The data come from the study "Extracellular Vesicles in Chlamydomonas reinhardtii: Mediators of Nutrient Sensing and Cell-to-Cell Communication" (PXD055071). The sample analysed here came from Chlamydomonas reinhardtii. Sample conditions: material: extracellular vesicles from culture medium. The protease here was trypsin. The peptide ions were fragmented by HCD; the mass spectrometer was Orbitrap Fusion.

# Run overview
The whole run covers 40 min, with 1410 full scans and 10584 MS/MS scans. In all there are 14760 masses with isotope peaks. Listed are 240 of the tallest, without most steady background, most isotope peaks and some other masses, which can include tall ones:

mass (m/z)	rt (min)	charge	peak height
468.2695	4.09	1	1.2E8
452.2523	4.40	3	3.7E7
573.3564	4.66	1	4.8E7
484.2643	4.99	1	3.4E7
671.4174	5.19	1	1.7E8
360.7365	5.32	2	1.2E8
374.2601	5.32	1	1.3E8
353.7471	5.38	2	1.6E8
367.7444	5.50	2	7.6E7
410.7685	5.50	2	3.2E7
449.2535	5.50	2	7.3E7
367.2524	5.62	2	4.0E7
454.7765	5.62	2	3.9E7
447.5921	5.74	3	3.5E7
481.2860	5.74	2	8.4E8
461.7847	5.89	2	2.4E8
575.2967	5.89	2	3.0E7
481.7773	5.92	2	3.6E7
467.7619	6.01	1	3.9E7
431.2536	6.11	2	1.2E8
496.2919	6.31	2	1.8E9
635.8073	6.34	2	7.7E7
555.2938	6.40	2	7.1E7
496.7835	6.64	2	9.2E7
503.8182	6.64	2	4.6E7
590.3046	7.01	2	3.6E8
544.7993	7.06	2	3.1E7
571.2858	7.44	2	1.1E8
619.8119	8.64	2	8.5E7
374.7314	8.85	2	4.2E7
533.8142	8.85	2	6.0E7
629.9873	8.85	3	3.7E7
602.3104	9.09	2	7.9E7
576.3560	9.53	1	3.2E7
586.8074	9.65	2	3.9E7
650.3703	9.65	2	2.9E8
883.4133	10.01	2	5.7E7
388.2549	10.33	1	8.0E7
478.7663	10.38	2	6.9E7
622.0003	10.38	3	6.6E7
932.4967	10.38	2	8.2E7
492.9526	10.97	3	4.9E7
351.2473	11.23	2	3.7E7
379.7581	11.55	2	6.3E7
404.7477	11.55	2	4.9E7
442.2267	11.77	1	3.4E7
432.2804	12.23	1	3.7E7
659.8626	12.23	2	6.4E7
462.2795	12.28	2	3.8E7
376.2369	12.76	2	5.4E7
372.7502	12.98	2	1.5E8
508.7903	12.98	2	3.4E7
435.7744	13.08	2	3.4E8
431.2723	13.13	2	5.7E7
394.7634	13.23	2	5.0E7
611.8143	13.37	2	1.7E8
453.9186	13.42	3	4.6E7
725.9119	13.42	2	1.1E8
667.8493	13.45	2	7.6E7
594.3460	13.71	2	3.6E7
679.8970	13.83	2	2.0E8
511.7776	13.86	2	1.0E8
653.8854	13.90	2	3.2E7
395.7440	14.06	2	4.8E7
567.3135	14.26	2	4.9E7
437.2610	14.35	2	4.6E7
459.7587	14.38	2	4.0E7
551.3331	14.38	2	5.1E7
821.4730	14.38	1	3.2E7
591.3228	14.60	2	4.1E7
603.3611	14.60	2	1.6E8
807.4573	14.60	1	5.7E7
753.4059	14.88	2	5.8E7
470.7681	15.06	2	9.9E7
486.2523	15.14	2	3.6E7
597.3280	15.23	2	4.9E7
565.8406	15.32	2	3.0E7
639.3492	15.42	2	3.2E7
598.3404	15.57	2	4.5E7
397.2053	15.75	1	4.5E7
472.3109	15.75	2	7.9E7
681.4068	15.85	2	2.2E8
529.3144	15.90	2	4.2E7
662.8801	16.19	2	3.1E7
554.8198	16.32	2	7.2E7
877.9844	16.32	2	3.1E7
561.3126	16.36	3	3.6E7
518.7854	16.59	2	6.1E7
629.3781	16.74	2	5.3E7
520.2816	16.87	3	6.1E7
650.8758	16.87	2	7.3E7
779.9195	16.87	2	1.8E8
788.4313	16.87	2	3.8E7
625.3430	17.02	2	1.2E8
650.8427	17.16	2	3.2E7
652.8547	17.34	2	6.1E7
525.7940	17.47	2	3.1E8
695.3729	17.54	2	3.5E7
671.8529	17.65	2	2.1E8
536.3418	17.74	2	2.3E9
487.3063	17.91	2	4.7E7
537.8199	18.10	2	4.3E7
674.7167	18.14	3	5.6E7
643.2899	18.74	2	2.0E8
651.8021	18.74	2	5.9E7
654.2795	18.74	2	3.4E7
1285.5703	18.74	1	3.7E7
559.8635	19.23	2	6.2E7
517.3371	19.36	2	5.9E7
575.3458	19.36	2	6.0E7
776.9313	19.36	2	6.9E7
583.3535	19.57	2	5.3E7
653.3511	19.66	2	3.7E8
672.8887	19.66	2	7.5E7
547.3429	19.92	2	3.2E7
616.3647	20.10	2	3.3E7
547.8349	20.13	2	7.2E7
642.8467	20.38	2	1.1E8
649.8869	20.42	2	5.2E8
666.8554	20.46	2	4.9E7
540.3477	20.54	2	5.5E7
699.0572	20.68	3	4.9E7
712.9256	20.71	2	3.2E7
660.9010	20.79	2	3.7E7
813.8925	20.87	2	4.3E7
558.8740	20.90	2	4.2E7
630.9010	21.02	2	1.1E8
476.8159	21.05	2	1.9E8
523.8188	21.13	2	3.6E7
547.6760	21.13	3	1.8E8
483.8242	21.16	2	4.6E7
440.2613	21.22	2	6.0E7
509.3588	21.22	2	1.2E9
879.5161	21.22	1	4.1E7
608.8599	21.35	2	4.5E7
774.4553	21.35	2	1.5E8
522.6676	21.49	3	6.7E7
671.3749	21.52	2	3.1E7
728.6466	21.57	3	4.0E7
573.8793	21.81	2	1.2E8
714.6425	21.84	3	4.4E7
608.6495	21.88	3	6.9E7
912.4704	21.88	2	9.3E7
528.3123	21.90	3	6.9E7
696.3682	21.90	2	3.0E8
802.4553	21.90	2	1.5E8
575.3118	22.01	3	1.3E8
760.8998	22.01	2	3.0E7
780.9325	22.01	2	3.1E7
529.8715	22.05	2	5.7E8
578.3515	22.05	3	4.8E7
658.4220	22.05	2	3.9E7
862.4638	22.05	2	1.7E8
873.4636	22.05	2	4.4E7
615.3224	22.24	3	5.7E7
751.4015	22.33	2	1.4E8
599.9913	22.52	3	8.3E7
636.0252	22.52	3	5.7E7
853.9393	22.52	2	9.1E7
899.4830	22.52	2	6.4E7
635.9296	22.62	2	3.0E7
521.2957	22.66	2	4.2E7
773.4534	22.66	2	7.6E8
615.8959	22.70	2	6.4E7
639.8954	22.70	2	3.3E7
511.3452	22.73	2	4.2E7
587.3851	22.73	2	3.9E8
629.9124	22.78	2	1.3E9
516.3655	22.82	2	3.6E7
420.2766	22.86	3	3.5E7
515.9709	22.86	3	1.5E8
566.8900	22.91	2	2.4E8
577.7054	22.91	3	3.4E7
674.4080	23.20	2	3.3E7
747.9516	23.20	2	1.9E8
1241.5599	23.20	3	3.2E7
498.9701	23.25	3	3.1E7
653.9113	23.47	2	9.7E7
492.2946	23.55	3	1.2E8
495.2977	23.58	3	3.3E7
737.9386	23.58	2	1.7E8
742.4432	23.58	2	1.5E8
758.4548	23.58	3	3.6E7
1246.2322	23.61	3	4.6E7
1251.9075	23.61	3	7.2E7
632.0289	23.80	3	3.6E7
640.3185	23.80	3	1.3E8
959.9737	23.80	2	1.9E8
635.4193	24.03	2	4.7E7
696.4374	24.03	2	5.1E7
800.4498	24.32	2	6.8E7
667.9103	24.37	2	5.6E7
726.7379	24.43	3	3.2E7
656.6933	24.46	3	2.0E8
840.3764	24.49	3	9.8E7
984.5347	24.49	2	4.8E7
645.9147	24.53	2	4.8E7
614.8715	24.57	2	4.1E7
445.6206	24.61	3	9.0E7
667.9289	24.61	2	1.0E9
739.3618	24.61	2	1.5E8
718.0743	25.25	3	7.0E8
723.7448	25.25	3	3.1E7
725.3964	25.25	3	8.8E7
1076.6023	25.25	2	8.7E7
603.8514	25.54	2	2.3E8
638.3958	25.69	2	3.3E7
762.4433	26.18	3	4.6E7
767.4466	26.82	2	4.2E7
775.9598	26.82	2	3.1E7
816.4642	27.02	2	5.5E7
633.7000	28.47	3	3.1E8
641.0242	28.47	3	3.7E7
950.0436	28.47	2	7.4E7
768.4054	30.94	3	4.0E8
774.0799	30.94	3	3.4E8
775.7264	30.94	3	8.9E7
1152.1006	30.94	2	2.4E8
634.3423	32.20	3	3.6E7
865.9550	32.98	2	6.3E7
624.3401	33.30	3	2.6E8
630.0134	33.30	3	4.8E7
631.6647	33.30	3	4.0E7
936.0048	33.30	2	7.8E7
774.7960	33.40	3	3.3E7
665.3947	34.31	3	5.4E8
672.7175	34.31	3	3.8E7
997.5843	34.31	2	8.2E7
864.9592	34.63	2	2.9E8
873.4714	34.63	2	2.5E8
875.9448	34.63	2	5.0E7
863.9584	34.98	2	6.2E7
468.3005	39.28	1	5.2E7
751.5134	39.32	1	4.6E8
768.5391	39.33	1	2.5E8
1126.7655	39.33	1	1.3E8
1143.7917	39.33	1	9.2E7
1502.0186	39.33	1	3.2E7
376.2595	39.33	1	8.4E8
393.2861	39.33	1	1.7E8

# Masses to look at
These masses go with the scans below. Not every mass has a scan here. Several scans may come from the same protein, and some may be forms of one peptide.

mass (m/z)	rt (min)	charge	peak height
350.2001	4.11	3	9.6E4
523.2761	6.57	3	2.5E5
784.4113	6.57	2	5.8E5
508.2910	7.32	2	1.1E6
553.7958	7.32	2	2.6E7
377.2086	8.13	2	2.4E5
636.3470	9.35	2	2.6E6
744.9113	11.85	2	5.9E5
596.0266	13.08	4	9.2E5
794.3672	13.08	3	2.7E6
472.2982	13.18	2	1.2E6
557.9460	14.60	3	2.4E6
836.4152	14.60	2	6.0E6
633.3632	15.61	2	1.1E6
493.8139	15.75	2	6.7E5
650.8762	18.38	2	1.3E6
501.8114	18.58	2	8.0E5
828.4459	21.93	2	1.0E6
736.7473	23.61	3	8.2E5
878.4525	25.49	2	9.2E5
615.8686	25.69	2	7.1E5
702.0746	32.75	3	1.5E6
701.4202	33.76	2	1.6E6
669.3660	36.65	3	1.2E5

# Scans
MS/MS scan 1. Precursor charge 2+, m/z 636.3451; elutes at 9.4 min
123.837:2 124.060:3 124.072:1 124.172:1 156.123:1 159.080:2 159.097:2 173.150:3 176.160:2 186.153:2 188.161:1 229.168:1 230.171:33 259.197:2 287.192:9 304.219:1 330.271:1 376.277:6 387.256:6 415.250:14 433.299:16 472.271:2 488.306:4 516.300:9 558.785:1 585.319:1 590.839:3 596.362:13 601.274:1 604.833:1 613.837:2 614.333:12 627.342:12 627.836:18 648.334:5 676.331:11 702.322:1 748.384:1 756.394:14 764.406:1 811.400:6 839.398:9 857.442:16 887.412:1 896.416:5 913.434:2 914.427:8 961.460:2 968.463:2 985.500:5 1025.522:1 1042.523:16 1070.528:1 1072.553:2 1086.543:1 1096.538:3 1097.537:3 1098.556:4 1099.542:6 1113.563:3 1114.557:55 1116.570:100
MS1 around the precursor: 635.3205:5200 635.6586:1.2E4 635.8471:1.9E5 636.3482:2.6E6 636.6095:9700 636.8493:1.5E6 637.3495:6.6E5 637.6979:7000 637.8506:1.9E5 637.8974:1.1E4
What each peak is: y1+ +K[TMT6plex] at 376.277 | y2+ +G at 433.299 | y3+ +Y at 596.362 | y4+ +C[Carbamidomethyl] at 756.394 | y5+ +T at 857.442 | y6+ +Q at 985.500 | b1+ +[TMT6plex]-G at 287.192 | b2+ +Q at 415.250 | b3+ +T at 516.300 | b4+ +C[Carbamidomethyl] at 676.331 | b5+ +Y at 839.398 | b6+ +G at 896.416 | a1+ at 259.197 | a2+ at 387.256 | a3+ at 488.306 | a4+ at 648.334 | a5+ at 811.400 | p-H2O++ at 627.342 | p-NH3++ at 627.836 | cleaved tag at 230.171
Best candidate: [TMT6plex]-GQTC[Carbamidomethyl]YGK[TMT6plex] - 0.99

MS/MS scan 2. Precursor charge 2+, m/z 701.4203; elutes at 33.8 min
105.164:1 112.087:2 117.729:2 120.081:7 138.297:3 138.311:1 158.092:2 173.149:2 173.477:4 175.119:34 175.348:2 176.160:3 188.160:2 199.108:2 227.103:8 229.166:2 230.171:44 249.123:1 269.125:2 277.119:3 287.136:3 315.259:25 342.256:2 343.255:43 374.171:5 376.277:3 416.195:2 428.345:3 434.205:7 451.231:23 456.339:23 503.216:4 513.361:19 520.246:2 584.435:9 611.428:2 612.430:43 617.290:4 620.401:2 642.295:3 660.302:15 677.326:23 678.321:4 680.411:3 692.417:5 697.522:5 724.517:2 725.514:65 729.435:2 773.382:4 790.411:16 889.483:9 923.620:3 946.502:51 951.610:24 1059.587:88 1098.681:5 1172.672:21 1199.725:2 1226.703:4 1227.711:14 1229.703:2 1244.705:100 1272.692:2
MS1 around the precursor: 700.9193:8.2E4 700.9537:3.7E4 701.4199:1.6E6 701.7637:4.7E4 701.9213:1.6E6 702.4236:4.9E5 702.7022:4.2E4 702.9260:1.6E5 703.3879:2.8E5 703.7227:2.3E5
What each peak is: y1+ +R at 175.119 | y3+ +FE at 451.231 | y5+ +PE at 677.326 | y6+ +L at 790.411 | y7+ +V at 889.483 | y8+ +G at 946.502 | y9+ +L at 1059.587 | b1+ +[TMT6plex]-I at 343.255 | b2+ +L at 456.339 | b3+ +G at 513.361 | b4+ +V at 612.430 | b5+ +L at 725.514 | b7+ +PE at 951.610 | b8+ +F at 1098.681 | b9+ +E at 1227.711 | y1-NH3+ at 158.092 | y2-NH3+ at 287.136 | y3-NH3+ at 434.205 | y5-NH3+ at 660.302 | y6-NH3+ at 773.382 | a1+ at 315.259 | a2+ at 428.345 | a4+ at 584.435 | a5+ at 697.522 | a7+ at 923.620 | a9+ at 1199.725 | p-H2O++ at 692.417 | internal-PE-CO at 199.108 | internal-PE at 227.103 | internal-EF-CO at 249.123 | internal-EF at 277.119 | internal-PEF at 374.171 | internal-PEFE at 503.216 | imm R-NH3 at 112.087 | imm F at 120.081 | cleaved tag at 230.171
Best candidate: [TMT6plex]-ILGVLPEFER - 0.99

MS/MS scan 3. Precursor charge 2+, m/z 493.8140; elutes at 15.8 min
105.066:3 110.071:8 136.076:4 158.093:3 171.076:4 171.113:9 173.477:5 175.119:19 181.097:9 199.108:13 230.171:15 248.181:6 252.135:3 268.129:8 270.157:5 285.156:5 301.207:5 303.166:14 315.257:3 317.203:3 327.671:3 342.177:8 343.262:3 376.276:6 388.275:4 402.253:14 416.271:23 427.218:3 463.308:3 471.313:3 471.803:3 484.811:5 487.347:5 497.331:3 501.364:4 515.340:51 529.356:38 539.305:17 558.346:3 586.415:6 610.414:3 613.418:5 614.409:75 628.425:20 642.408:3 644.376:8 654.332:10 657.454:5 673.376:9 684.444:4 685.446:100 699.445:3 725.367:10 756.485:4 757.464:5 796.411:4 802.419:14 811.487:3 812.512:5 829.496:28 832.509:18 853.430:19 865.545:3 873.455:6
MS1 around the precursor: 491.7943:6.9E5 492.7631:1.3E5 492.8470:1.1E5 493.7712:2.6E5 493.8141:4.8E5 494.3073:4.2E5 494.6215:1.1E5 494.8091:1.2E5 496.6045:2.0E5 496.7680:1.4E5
What each peak is: y1+ +R at 175.119 | y6+ at 644.376 | b3+ +[TMT6plex]-LAT at 515.340 | b4+ +L at 628.425 | b6+ +PS at 812.512 | y1-NH3+ at 158.093 | y3-NH3+ at 342.177 | b3-H2O+ at 497.331 | b4-H2O+ at 610.414 | a1+ at 315.257 | a3+ at 487.347 | p-H2O++ at 484.811 | cleaved tag at 230.171
Best candidate: [TMT6plex]-LATLPSR - 0.35
Probably mixed in: [TMT6plex]-SVLVGAADHNLR (3+), giving b2+ at 416.271 | b3+ at 529.356 | y4+ at 539.305 | y5+ at 654.332 | b5+ at 685.446 | y6+ at 725.367 | b6+ at 756.485 | y7+ at 796.411 | y8+ at 853.430

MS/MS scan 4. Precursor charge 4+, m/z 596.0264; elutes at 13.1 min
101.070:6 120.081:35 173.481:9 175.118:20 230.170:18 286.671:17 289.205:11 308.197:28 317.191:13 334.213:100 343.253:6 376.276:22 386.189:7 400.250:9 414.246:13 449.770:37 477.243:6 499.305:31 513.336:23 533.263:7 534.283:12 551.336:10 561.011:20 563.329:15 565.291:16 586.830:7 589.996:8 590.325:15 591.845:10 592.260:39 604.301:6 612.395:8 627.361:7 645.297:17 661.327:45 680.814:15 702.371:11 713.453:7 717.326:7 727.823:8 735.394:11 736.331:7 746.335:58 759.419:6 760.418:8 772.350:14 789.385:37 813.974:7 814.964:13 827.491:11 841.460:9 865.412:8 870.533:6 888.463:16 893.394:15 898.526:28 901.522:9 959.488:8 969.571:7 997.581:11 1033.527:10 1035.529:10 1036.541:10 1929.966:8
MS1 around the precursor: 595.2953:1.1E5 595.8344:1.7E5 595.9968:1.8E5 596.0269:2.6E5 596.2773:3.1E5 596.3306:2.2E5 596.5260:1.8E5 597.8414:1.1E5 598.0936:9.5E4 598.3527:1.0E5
What each peak is: y1+ +K[TMT6plex] at 376.276 | y2+ +H at 513.336 | y3+ +V at 612.395 | y5+ +ND at 841.460 | y7++ +C[Carbamidomethyl]Q at 565.291 | y8++ +C[Carbamidomethyl] at 645.297 | y9++ +A at 680.814 | b3+ +[TMT6plex]-C[Carbamidomethyl]SD at 592.260 | b5+ +PG at 746.335 | b6+ +F at 893.394 | y10-NH3++ at 736.331 | imm Q at 101.070 | imm F at 120.081 | cleaved tag at 230.170
Best candidate: [TMT6plex]-C[Carbamidomethyl]SDPGFQAC[Carbamidomethyl]C[Carbamidomethyl]QNDVHK[TMT6plex] - 0.99

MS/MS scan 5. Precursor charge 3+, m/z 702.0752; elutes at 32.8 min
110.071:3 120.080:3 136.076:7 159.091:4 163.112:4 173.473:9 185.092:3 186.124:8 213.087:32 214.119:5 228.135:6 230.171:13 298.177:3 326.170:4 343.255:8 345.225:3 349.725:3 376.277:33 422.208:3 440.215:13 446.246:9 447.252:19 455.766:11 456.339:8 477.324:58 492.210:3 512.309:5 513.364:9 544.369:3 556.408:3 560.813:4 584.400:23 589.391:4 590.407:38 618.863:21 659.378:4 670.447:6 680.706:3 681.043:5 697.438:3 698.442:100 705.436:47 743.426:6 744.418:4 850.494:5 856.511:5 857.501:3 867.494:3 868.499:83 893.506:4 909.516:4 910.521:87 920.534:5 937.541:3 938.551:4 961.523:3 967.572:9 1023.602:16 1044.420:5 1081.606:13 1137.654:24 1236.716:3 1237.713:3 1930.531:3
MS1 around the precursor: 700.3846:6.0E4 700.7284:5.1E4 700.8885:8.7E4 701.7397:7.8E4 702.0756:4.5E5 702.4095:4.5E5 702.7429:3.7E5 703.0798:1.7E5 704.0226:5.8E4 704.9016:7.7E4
What each peak is: y1+ +K[TMT6plex] at 376.277 | y2+ +T at 477.324 | y3+ +I at 590.407 | y4+ +D at 705.436 | y5+ +Y at 868.499 | y6+ +V at 967.572 | y7+ +N at 1081.606 | b1+ +[TMT6plex]-I at 343.255 | b2+ +L at 456.339 | b3+ +G at 513.364 | b4+ +A at 584.400 | b5+ +N at 698.442 | b7+ +PD at 910.521 | b8+ +I at 1023.602 | b9+ +N at 1137.654 | b10+ +V at 1236.716 | y5-H2O+ at 850.494 | a5+ at 670.447 | internal-PD-CO at 185.092 | internal-NV-CO at 186.124 | internal-PD at 213.087 | internal-NV at 214.119 | internal-IN at 228.135 | internal-PDI at 326.170 | internal-NPDI at 440.215 | internal-NVYD at 492.210 | imm Y at 136.076 | cleaved tag at 230.171 | b10+ isotope at 1237.713
Best candidate: [TMT6plex]-ILGANPDINVYDITK[TMT6plex] - 0.99

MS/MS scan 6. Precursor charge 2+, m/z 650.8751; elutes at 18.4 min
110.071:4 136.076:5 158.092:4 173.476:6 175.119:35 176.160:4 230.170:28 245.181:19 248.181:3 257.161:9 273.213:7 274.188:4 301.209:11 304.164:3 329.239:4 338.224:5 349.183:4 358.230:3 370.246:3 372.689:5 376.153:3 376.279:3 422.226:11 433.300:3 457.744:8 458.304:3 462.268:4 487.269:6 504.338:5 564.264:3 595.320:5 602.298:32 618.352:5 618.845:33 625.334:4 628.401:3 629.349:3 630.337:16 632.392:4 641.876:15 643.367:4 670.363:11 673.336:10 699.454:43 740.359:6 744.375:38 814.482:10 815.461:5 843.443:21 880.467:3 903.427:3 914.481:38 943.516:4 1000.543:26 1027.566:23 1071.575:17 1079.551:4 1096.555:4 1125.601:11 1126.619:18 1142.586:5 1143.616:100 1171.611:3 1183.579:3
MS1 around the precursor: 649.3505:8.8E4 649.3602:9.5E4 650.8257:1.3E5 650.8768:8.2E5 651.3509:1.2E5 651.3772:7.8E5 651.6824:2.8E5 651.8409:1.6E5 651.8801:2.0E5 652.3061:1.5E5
What each peak is: y1+ +R at 175.119 | y2+ +V at 274.188 | y7+ at 699.454 | y8+ +D at 814.482 | y9+ +E at 943.516 | y10+ +G at 1000.543 | b1+ +[TMT6plex]-A at 301.209 | b2+ +G at 358.230 | b3+ +E at 487.269 | b4+ +D at 602.298 | b5+ +A at 673.336 | b6+ +A at 744.375 | b7+ +V at 843.443 | b8+ +A at 914.481 | b9+ +L at 1027.566 | y1-NH3+ at 158.092 | y2-NH3+ at 257.161 | y3-NH3+ at 370.246 | a1+ at 273.213 | p-H2O++ at 641.876 | cleaved tag at 230.170
Best candidate: [TMT6plex]-AGEDAAVALVR - 0.99

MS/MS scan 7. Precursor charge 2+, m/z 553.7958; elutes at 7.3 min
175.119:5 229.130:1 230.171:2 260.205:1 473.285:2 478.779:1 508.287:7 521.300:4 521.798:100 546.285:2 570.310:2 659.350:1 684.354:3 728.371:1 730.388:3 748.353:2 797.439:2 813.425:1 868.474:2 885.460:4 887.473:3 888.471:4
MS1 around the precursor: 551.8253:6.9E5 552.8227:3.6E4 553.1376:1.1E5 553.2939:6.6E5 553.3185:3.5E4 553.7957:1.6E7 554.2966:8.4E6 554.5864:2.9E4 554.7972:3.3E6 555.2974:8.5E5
What each peak is: y1+ +R at 175.119 | y4+ +NLA at 473.285 | y6+ +GE at 659.350 | y7+ +A at 730.388 | b5+ at 748.353 | y2-NH3+ at 229.130 | b4-CH4SO+ at 570.310 | b5-CH4SO+ at 684.354 | b6-CH4SO+ at 797.439 | b7-CH4SO+ at 868.474 | p-CH4SO++ at 521.798 | cleaved tag at 230.171
Best candidate: [TMT6plex]-M[Oxidation]AGENLAR - 0.90

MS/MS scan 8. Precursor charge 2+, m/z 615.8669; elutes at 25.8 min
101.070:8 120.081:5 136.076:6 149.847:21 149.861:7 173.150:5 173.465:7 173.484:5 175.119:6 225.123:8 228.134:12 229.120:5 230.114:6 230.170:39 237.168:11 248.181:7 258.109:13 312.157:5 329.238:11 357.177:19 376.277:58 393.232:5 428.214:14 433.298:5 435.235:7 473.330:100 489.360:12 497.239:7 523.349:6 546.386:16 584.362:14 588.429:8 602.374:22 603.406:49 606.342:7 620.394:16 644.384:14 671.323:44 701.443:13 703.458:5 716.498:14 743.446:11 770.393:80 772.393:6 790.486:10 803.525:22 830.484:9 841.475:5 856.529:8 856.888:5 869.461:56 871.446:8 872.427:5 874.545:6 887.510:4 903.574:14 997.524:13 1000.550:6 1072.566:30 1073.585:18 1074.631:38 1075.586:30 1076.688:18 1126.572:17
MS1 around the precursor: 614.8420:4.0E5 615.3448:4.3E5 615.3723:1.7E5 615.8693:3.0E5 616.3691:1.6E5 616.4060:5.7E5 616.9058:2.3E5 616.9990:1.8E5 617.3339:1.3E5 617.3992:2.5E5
What each peak is: y1+ +K[TMT6plex] at 376.277 | y2+ +L at 489.360 | y3+ +G at 546.386 | y4+ +G at 603.406 | y5+ +L at 716.498 | y6+ +S at 803.525 | y7+ +A at 874.545 | b3+ +[Acetyl]-SLN at 357.177 | b4+ +A at 428.214 | y7-H2O+ at 856.529 | b2-H2O+ at 225.123 | b5-H2O+ at 497.239 | internal-LGG at 228.134 | cleaved tag at 230.170
Best candidate: [Acetyl]-SLNASLGGLK[TMT6plex] - 0.99

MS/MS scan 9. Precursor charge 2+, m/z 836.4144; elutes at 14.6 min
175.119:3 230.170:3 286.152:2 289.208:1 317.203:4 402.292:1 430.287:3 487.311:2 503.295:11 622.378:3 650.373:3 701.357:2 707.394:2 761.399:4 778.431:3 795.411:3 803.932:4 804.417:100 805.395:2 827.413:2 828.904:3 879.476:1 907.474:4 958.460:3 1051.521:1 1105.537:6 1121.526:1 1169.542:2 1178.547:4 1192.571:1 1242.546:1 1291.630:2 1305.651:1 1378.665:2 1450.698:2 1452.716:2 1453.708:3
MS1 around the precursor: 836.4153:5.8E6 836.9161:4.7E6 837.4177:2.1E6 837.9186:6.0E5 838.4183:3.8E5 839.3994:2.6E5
What each peak is: y1+ +R at 175.119 | y4+ +SIQ at 503.295 | y11+ at 1242.546 | b1+ +[TMT6plex]-S at 317.203 | b2+ +L at 430.287 | b3+ +G at 487.311 | b4+ +Y at 650.373 | b5+ +G at 707.394 | b6+ +A at 778.431 | b7+ +E at 907.474 | b9+ +M[Oxidation]D at 1169.542 | y2-NH3+ at 286.152 | y6-CH4SO+ at 701.357 | y9-CH4SO+ at 958.460 | y10-CH4SO+ at 1121.526 | y11-CH4SO+ at 1178.547 | y12-CH4SO+ at 1291.630 | b9-CH4SO+ at 1105.537 | b10-CH4SO+ at 1192.571 | b11-CH4SO+ at 1305.651 | a1+ at 289.208 | a2+ at 402.292 | a4+ at 622.378 | a7+ at 879.476 | p-CH4SO++ at 804.417 | p-H2O++ at 827.413 | cleaved tag at 230.170
Best candidate: [TMT6plex]-SLGYGAEM[Oxidation]DSIQR - 0.99

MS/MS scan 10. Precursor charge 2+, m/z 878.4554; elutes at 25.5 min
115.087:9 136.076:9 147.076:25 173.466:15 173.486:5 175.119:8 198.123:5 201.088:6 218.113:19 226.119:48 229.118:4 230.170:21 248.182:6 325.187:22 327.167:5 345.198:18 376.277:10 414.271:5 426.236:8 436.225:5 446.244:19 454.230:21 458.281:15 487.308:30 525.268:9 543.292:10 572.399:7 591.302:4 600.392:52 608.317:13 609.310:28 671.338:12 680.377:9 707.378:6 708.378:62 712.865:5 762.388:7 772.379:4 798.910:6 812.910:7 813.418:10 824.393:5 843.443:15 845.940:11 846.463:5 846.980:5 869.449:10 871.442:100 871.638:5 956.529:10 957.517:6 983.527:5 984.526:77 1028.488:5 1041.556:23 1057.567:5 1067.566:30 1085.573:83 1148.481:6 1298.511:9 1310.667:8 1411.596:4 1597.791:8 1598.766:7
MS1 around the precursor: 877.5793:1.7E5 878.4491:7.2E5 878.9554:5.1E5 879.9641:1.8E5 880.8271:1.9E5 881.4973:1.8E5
What each peak is: y1+ +Q at 147.076 | y2+ +A at 218.113 | y6+ at 671.338 | y7+ +T at 772.379 | b2+ +[TMT6plex]-TD at 446.244 | b3+ +Y at 609.310 | b4+ +V at 708.378 | b5+ +Y at 871.442 | b6+ +I at 984.526 | b7+ +T at 1085.573 | b9+ +PQ at 1310.667 | y2-NH3+ at 201.088 | b3-H2O+ at 591.302 | b7-H2O+ at 1067.566 | a4+ at 680.377 | a5+ at 843.443 | a6+ at 956.529 | p-H2O++ at 869.449 | internal-PQ-CO at 198.123 | internal-PQ at 226.119 | internal-VE at 229.118 | internal-PQV at 325.187 | internal-TPQ at 327.167 | internal-TPQV at 426.236 | internal-PQVE at 454.230 | internal-PQVEA at 525.268 | imm Y at 136.076 | cleaved tag at 230.170
Best candidate: [TMT6plex]-TDYVYITPQVEAQ - 0.95

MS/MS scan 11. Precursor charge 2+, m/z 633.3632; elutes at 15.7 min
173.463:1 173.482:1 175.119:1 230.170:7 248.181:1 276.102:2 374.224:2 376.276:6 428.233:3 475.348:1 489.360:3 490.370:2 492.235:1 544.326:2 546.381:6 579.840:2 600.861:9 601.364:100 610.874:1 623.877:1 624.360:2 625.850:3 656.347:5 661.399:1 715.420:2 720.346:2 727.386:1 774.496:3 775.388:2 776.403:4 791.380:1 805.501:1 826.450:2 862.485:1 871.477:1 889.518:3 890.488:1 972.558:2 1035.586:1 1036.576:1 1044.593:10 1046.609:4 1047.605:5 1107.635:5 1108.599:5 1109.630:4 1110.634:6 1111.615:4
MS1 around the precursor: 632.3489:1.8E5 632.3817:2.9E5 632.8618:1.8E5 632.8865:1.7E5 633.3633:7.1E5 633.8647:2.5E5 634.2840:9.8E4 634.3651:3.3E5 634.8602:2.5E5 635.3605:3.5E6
What each peak is: y1+ +K[TMT6plex] at 376.276 | y2+ +V at 475.348 | y3+ +A at 546.381 | y4+ +D at 661.399 | y5+ +L at 774.496 | y6+ +D at 889.518 | b2+ +[TMT6plex]-M[Oxidation]D at 492.235 | b4+ +LD at 720.346 | b5+ +A at 791.380 | b2-CH4SO+ at 428.233 | b4-CH4SO+ at 656.347 | b5-CH4SO+ at 727.386 | b6-CH4SO+ at 826.450 | p-CH4SO++ at 601.364 | p-H2O++ at 624.360 | cleaved tag at 230.170
Best candidate: [TMT6plex]-M[Oxidation]DLDAVK[TMT6plex] - 0.90

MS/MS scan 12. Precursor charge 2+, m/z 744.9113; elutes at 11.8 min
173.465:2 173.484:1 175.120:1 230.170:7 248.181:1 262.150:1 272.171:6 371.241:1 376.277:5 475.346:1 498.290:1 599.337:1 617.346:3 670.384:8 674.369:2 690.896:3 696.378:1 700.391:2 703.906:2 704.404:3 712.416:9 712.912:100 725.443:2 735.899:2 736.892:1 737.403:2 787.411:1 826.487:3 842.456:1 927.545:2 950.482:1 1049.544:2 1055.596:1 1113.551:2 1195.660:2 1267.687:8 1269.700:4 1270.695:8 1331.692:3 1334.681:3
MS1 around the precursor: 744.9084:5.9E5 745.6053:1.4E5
What each peak is: y1+ +K[TMT6plex] at 376.277 | y2+ +V at 475.346 | y4+ +SY at 725.443 | y5+ +T at 826.487 | y6+ +T at 927.545 | y7+ +Q at 1055.596 | b8+ at 1113.551 | b3-CH4SO+ at 498.290 | b4-CH4SO+ at 599.337 | b7-CH4SO+ at 950.482 | p-CH4SO++ at 712.912 | cleaved tag at 230.170
Best candidate: [TMT6plex]-GM[Oxidation]QTTSYVK[TMT6plex] - 0.90

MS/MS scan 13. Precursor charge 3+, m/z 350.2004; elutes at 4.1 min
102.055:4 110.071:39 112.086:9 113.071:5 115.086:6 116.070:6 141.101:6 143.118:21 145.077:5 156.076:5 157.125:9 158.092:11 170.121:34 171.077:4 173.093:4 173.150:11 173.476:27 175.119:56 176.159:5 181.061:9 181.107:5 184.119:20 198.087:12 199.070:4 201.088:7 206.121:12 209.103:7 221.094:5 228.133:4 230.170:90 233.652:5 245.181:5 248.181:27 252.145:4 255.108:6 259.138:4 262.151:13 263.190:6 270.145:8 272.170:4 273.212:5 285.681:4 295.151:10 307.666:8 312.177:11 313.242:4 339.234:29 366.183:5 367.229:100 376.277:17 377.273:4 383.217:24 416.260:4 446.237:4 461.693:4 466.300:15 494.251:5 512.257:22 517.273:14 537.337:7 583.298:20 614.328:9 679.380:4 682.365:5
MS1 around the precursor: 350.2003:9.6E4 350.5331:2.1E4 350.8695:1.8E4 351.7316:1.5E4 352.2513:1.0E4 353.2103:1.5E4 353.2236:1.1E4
What each peak is: y1+ +R at 175.119 | y2+ +H at 312.177 | y3+ +A at 383.217 | y4+ +E at 512.257 | y5+ +A at 583.298 | y6+ +V at 682.365 | b1+ +[TMT6plex]-H at 367.229 | b1++ at 184.119 | b2+ +V at 466.300 | b2++ at 233.652 | b3+ +A at 537.337 | y1-NH3+ at 158.092 | y2-NH3+ at 295.151 | y3-NH3+ at 366.183 | y4-H2O+ at 494.251 | a1+ at 339.234 | internal-AE-CO at 173.093 | internal-AH-CO at 181.107 | internal-AE at 201.088 | internal-AH at 209.103 | imm E at 102.055 | imm H at 110.071 | imm R-NH3 at 112.086 | cleaved tag at 230.170
Best candidate: [TMT6plex]-HVAEAHR - 0.99

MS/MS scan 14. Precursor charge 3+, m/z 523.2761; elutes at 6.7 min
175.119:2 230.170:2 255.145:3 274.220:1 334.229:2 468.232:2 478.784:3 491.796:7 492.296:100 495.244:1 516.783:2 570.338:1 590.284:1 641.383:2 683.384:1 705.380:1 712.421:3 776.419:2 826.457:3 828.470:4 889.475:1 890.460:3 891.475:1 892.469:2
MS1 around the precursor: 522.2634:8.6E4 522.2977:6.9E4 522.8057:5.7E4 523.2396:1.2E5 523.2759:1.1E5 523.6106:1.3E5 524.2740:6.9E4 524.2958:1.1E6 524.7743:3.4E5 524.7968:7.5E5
What each peak is: y1+ +R at 175.119 | y6+ at 590.284 | b7-H2O+ at 889.475 | cleaved tag at 230.170
Best candidate: [TMT6plex]-TTTTTATATEAGGR - 0.60

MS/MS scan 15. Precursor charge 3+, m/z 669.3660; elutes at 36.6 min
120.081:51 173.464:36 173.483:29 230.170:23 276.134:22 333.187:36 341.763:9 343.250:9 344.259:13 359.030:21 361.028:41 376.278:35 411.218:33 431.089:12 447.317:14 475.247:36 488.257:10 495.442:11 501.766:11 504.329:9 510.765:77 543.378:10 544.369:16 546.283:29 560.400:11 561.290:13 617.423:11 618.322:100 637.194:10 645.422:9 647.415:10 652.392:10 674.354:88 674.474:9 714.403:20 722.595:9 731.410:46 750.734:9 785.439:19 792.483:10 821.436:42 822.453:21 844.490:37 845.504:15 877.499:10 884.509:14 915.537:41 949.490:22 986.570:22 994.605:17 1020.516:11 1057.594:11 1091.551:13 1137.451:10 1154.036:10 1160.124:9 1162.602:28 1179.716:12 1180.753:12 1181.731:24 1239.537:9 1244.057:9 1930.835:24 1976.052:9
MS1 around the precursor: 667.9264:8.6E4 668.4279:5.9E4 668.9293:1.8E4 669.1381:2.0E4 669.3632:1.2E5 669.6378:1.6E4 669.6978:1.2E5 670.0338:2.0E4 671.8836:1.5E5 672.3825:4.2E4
What each peak is: y3+ +TGR at 333.187 | y5+ +ID at 561.290 | y6+ +G at 618.322 | y7+ +L at 731.410 | y8+ +I at 844.490 | y9+ +A at 915.537 | y10+ +A at 986.570 | y11+ +A at 1057.594 | b4+ at 674.354 | b5+ +F at 821.436 | b6+ +Q at 949.490 | b7+ +A at 1020.516 | b8+ +A at 1091.551 | b9+ +A at 1162.602 | y14-H2O++ at 714.403 | internal-FQ at 276.134 | imm F at 120.081 | cleaved tag at 230.170
Best candidate: [TMT6plex]-EDSLFQAAAILGIDTGR - 0.99

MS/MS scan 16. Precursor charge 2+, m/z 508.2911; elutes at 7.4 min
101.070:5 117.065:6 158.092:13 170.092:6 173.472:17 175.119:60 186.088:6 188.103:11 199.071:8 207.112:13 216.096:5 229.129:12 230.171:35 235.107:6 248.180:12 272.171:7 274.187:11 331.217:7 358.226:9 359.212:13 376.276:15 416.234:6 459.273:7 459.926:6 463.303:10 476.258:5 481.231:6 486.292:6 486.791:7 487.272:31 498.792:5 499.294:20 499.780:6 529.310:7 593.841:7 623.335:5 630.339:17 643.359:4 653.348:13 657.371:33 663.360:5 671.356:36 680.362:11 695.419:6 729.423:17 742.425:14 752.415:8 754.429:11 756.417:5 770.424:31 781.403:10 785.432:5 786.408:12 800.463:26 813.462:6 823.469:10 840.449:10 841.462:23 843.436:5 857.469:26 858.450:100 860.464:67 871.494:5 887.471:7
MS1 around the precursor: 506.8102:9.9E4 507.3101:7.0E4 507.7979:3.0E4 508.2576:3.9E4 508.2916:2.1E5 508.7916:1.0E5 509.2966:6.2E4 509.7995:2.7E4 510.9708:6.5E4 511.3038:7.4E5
What each peak is: y1+ +R at 175.119 | y5+ at 529.310 | y7+ +GA at 657.371 | b1+ +[TMT6plex]-E at 359.212 | b2+ +G at 416.234 | b3+ +A at 487.272 | b5+ +PS at 671.356 | b6+ +V at 770.424 | b7+ +A at 841.462 | y1-NH3+ at 158.092 | y2-NH3+ at 229.129 | b5-H2O+ at 653.348 | b6-H2O+ at 752.415 | a1+ at 331.217 | a3+ at 459.273 | a5+ at 643.359 | a6+ at 742.425 | a7+ at 813.462 | p-NH3++ at 499.780 | cleaved tag at 230.171
Best candidate: [TMT6plex]-EGAPSVAR - 0.95

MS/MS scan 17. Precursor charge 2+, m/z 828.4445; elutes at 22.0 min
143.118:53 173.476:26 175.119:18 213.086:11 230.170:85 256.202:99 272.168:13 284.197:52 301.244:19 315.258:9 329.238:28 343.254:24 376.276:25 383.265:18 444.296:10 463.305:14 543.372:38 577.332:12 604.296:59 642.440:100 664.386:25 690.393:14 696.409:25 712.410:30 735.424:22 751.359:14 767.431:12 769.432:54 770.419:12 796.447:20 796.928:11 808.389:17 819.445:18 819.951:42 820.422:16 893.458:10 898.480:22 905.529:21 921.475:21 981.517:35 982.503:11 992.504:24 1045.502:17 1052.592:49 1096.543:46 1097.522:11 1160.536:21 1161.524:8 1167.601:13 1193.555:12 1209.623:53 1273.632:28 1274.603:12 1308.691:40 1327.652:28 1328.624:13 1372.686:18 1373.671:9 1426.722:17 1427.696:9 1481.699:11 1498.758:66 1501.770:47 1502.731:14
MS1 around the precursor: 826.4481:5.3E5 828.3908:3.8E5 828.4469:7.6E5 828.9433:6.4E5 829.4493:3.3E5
What each peak is: y1+ +K[TMT6plex] at 376.276 | y2+ +S at 463.305 | y4+ +SN at 664.386 | y5+ +A at 735.424 | y7+ +GL at 905.529 | y8+ +F at 1052.592 | y9+ +D at 1167.601 | y10+ +C[Carbamidomethyl] at 1327.652 | b1+ +[TMT6plex]-V at 329.238 | b3+ +C[Carbamidomethyl]D at 604.296 | b4+ +F at 751.359 | b5+ +G at 808.389 | b6+ +L at 921.475 | b7+ +A at 992.504 | a1+ at 301.244 | p-H2O++ at 819.445 | cleaved tag at 230.170
Best candidate: [TMT6plex]-VC[Carbamidomethyl]DFGLASNSK[TMT6plex] - 0.99

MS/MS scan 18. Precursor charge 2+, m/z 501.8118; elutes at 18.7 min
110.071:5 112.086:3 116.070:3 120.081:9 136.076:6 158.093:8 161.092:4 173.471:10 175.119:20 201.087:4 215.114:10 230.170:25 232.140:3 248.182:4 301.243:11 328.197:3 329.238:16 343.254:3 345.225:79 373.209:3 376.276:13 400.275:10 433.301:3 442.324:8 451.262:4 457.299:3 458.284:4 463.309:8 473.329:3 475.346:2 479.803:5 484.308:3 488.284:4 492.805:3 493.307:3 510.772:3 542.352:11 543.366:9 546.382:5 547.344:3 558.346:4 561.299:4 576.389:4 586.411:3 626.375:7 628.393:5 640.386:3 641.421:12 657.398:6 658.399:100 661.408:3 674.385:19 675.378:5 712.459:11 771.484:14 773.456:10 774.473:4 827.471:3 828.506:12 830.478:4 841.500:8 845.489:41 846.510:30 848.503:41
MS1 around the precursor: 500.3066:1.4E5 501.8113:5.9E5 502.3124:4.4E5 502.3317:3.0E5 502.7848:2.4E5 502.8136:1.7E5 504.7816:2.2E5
What each peak is: y1+ +R at 175.119 | y2+ +G at 232.140 | y3+ +L at 345.225 | y5+ +TD at 561.299 | y6+ +L at 674.385 | b1+ +[TMT6plex]-V at 329.238 | b2+ +L at 442.324 | b3+ +T at 543.366 | b4+ +D at 658.399 | b5+ +L at 771.484 | b6+ +G at 828.506 | y1-NH3+ at 158.093 | y2-NH3+ at 215.114 | y3-NH3+ at 328.197 | b4-H2O+ at 640.386 | a1+ at 301.243 | p-H2O++ at 492.805 | imm R-NH3 at 112.086 | cleaved tag at 230.170 | p-H2O++ isotope at 493.307
Best candidate: [TMT6plex]-VLTDLGR - 0.99

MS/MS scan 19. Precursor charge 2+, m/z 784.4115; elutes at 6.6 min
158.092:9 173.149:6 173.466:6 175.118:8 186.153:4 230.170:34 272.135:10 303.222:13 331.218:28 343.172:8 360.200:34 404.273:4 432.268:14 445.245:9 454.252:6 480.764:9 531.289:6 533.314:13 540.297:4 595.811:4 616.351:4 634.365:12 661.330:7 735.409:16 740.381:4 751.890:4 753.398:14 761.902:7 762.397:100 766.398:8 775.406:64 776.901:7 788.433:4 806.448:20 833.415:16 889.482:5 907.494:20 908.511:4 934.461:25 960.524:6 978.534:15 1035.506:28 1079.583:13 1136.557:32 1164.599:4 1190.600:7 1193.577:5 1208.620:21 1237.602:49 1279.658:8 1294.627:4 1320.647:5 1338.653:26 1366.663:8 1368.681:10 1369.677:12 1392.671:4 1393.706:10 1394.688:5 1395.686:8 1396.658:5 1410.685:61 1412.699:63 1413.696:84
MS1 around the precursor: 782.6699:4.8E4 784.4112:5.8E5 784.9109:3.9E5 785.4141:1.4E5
What each peak is: y1+ +R at 175.118 | y4+ +AGG at 360.200 | y7+ +ATE at 661.330 | y9+ +AT at 833.415 | y10+ +T at 934.461 | y11+ +T at 1035.506 | y12+ +T at 1136.557 | y13+ +T at 1237.602 | b1+ +[TMT6plex]-T at 331.218 | b2+ +T at 432.268 | b3+ +T at 533.314 | b4+ +T at 634.365 | b5+ +T at 735.409 | b6+ +A at 806.448 | b7+ +T at 907.494 | b8+ +A at 978.534 | b9+ +T at 1079.583 | b10+ +E at 1208.620 | b11+ +A at 1279.658 | b13+ +GG at 1393.706 | y1-NH3+ at 158.092 | y3-NH3+ at 272.135 | y4-NH3+ at 343.172 | b4-H2O+ at 616.351 | b6-H2O+ at 788.433 | b7-H2O+ at 889.482 | b8-H2O+ at 960.524 | b10-H2O+ at 1190.600 | a1+ at 303.222 | a2+ at 404.273 | p-H2O++ at 775.406 | cleaved tag at 230.170
Best candidate: [TMT6plex]-TTTTTATATEAGGR - 0.99

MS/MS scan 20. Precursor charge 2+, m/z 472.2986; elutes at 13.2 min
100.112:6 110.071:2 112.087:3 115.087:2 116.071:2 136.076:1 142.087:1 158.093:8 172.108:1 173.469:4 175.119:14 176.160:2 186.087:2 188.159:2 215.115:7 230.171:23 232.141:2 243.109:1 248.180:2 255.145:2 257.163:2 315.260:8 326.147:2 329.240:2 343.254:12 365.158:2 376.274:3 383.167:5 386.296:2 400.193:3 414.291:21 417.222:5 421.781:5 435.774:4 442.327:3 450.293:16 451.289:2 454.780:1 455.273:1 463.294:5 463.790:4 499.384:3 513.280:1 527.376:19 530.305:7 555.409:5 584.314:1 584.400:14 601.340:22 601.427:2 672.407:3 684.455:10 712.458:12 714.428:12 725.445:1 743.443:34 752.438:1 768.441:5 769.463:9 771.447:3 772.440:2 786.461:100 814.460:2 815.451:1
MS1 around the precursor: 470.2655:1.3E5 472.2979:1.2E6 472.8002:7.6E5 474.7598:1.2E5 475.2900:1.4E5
What each peak is: y1+ +R at 175.119 | y2+ +G at 232.141 | y4+ +GQ at 417.222 | y5+ +I at 530.305 | y6+ +A at 601.340 | b1+ +[TMT6plex]-L at 343.254 | b2+ +A at 414.291 | b3+ +I at 527.376 | b4+ +G at 584.400 | b5+ +Q at 712.458 | y1-NH3+ at 158.093 | y2-NH3+ at 215.115 | y4-NH3+ at 400.193 | y5-NH3+ at 513.280 | y6-NH3+ at 584.314 | a1+ at 315.260 | a2+ at 386.296 | a3+ at 499.384 | p-H2O++ at 463.294 | p-NH3++ at 463.790 | internal-GQG at 243.109 | imm R-NH3 at 112.087 | cleaved tag at 230.171
Best candidate: [TMT6plex]-LAIGQGR - 0.99

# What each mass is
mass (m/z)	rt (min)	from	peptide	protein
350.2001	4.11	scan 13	[TMT6plex]-HVAEAHR	Uncharacterized protein (A0A2K3E125)
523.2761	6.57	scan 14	[TMT6plex]-TTTTTATATEAGGR (uncertain)	Uncharacterized protein (A0A2K3E125), if the peptide is right
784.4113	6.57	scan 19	[TMT6plex]-TTTTTATATEAGGR	Uncharacterized protein (A0A2K3E125)
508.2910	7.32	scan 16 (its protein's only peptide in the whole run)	[TMT6plex]-EGAPSVAR	non-specific serine/threonine protein kinase (A0A2K3CXV1) (rests on one peptide)
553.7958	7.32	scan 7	[TMT6plex]-M[Oxidation]AGENLAR	Peptidase M11 gametolysin domain-containing protein (A0A2K3DEM9)
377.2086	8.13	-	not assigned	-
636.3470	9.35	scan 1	[TMT6plex]-GQTC[Carbamidomethyl]YGK[TMT6plex]	Pherophorin domain-containing protein (A0A2K3CN56)
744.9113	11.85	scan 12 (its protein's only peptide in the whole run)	[TMT6plex]-GM[Oxidation]QTTSYVK[TMT6plex]	Probable N-acetyl-gamma-glutamyl-phosphate reductase, chloroplastic (A8J2X6) (rests on one peptide)
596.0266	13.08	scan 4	[TMT6plex]-C[Carbamidomethyl]SDPGFQAC[Carbamidomethyl]C[Carbamidomethyl]QNDVHK[TMT6plex]	Pherophorin domain-containing protein (A0A2K3CN56)
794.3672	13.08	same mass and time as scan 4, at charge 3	[TMT6plex]-C[Carbamidomethyl]SDPGFQAC[Carbamidomethyl]C[Carbamidomethyl]QNDVHK[TMT6plex]	Pherophorin domain-containing protein (A0A2K3CN56)
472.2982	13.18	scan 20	[TMT6plex]-LAIGQGR	EF-hand domain-containing protein (A0A2K3D481)
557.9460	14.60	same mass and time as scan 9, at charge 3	[TMT6plex]-SLGYGAEM[Oxidation]DSIQR	Peptidase M11 gametolysin domain-containing protein (A0A2K3DEM9)
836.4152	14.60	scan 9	[TMT6plex]-SLGYGAEM[Oxidation]DSIQR	Peptidase M11 gametolysin domain-containing protein (A0A2K3DEM9)
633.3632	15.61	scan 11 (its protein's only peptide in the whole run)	[TMT6plex]-M[Oxidation]DLDAVK[TMT6plex]	DRG1p (rests on one peptide)
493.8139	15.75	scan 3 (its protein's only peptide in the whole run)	[TMT6plex]-LATLPSR (only a guess)	Uncharacterized protein (A0A2K3DGW4), if the peptide is right (rests on one peptide)
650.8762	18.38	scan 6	[TMT6plex]-AGEDAAVALVR	EF-hand domain-containing protein (A0A2K3D481)
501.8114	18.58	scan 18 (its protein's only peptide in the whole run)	[TMT6plex]-VLTDLGR	prolycopene isomerase (A0A2K3CSZ6) (rests on one peptide)
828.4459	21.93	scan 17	[TMT6plex]-VC[Carbamidomethyl]DFGLASNSK[TMT6plex]	Protein kinase domain-containing protein (A0A2K3DIA9)
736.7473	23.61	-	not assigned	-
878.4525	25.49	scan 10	[TMT6plex]-TDYVYITPQVEAQ	Peptidase M11 gametolysin domain-containing protein (A0A2K3DEM9)
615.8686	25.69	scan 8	[Acetyl]-SLNASLGGLK[TMT6plex]	Protein kinase domain-containing protein (A0A2K3DIA9)
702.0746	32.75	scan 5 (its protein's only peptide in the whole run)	[TMT6plex]-ILGANPDINVYDITK[TMT6plex]	Carboxypeptidase (A8J1Y2) (rests on one peptide)
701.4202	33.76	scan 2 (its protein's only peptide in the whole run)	[TMT6plex]-ILGVLPEFER	NTF2 domain-containing protein (A0A2K3E1D1) (rests on one peptide)
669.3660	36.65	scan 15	[TMT6plex]-EDSLFQAAAILGIDTGR	Pherophorin domain-containing protein (A0A2K3CN56)

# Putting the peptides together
- Scans 1, 4 and 15: 3 peptides of Pherophorin domain-containing protein (CHLRE_24g755997v5, A0A2K3CN56). These scans cover residues 123-138, 423-439 and 529-535 of its 648 residues.
- Scans 6 and 20: 2 peptides of EF-hand domain-containing protein (CHLRE_12g522300v5, A0A2K3D481). These scans cover residues 261-271 and 672-678 of its 1255 residues.
- Scans 7, 9 and 10: 3 peptides of Peptidase M11 gametolysin domain-containing protein (CHLRE_09g396772v5, A0A2K3DEM9). These scans cover residues 57-69 and 232-252 of its 1035 residues.
- Scans 8 and 17: 2 peptides of Protein kinase domain-containing protein (CHLRE_08g384900v5, A0A2K3DIA9). These scans cover residues 2-11 and 186-196 of its 300 residues.
- Scans 13 and 19: 2 peptides of Uncharacterized protein (CHLRE_02g087150v5, A0A2K3E125). These scans cover residues 297-310 and 506-512 of its 578 residues. Scan 14 may belong here too.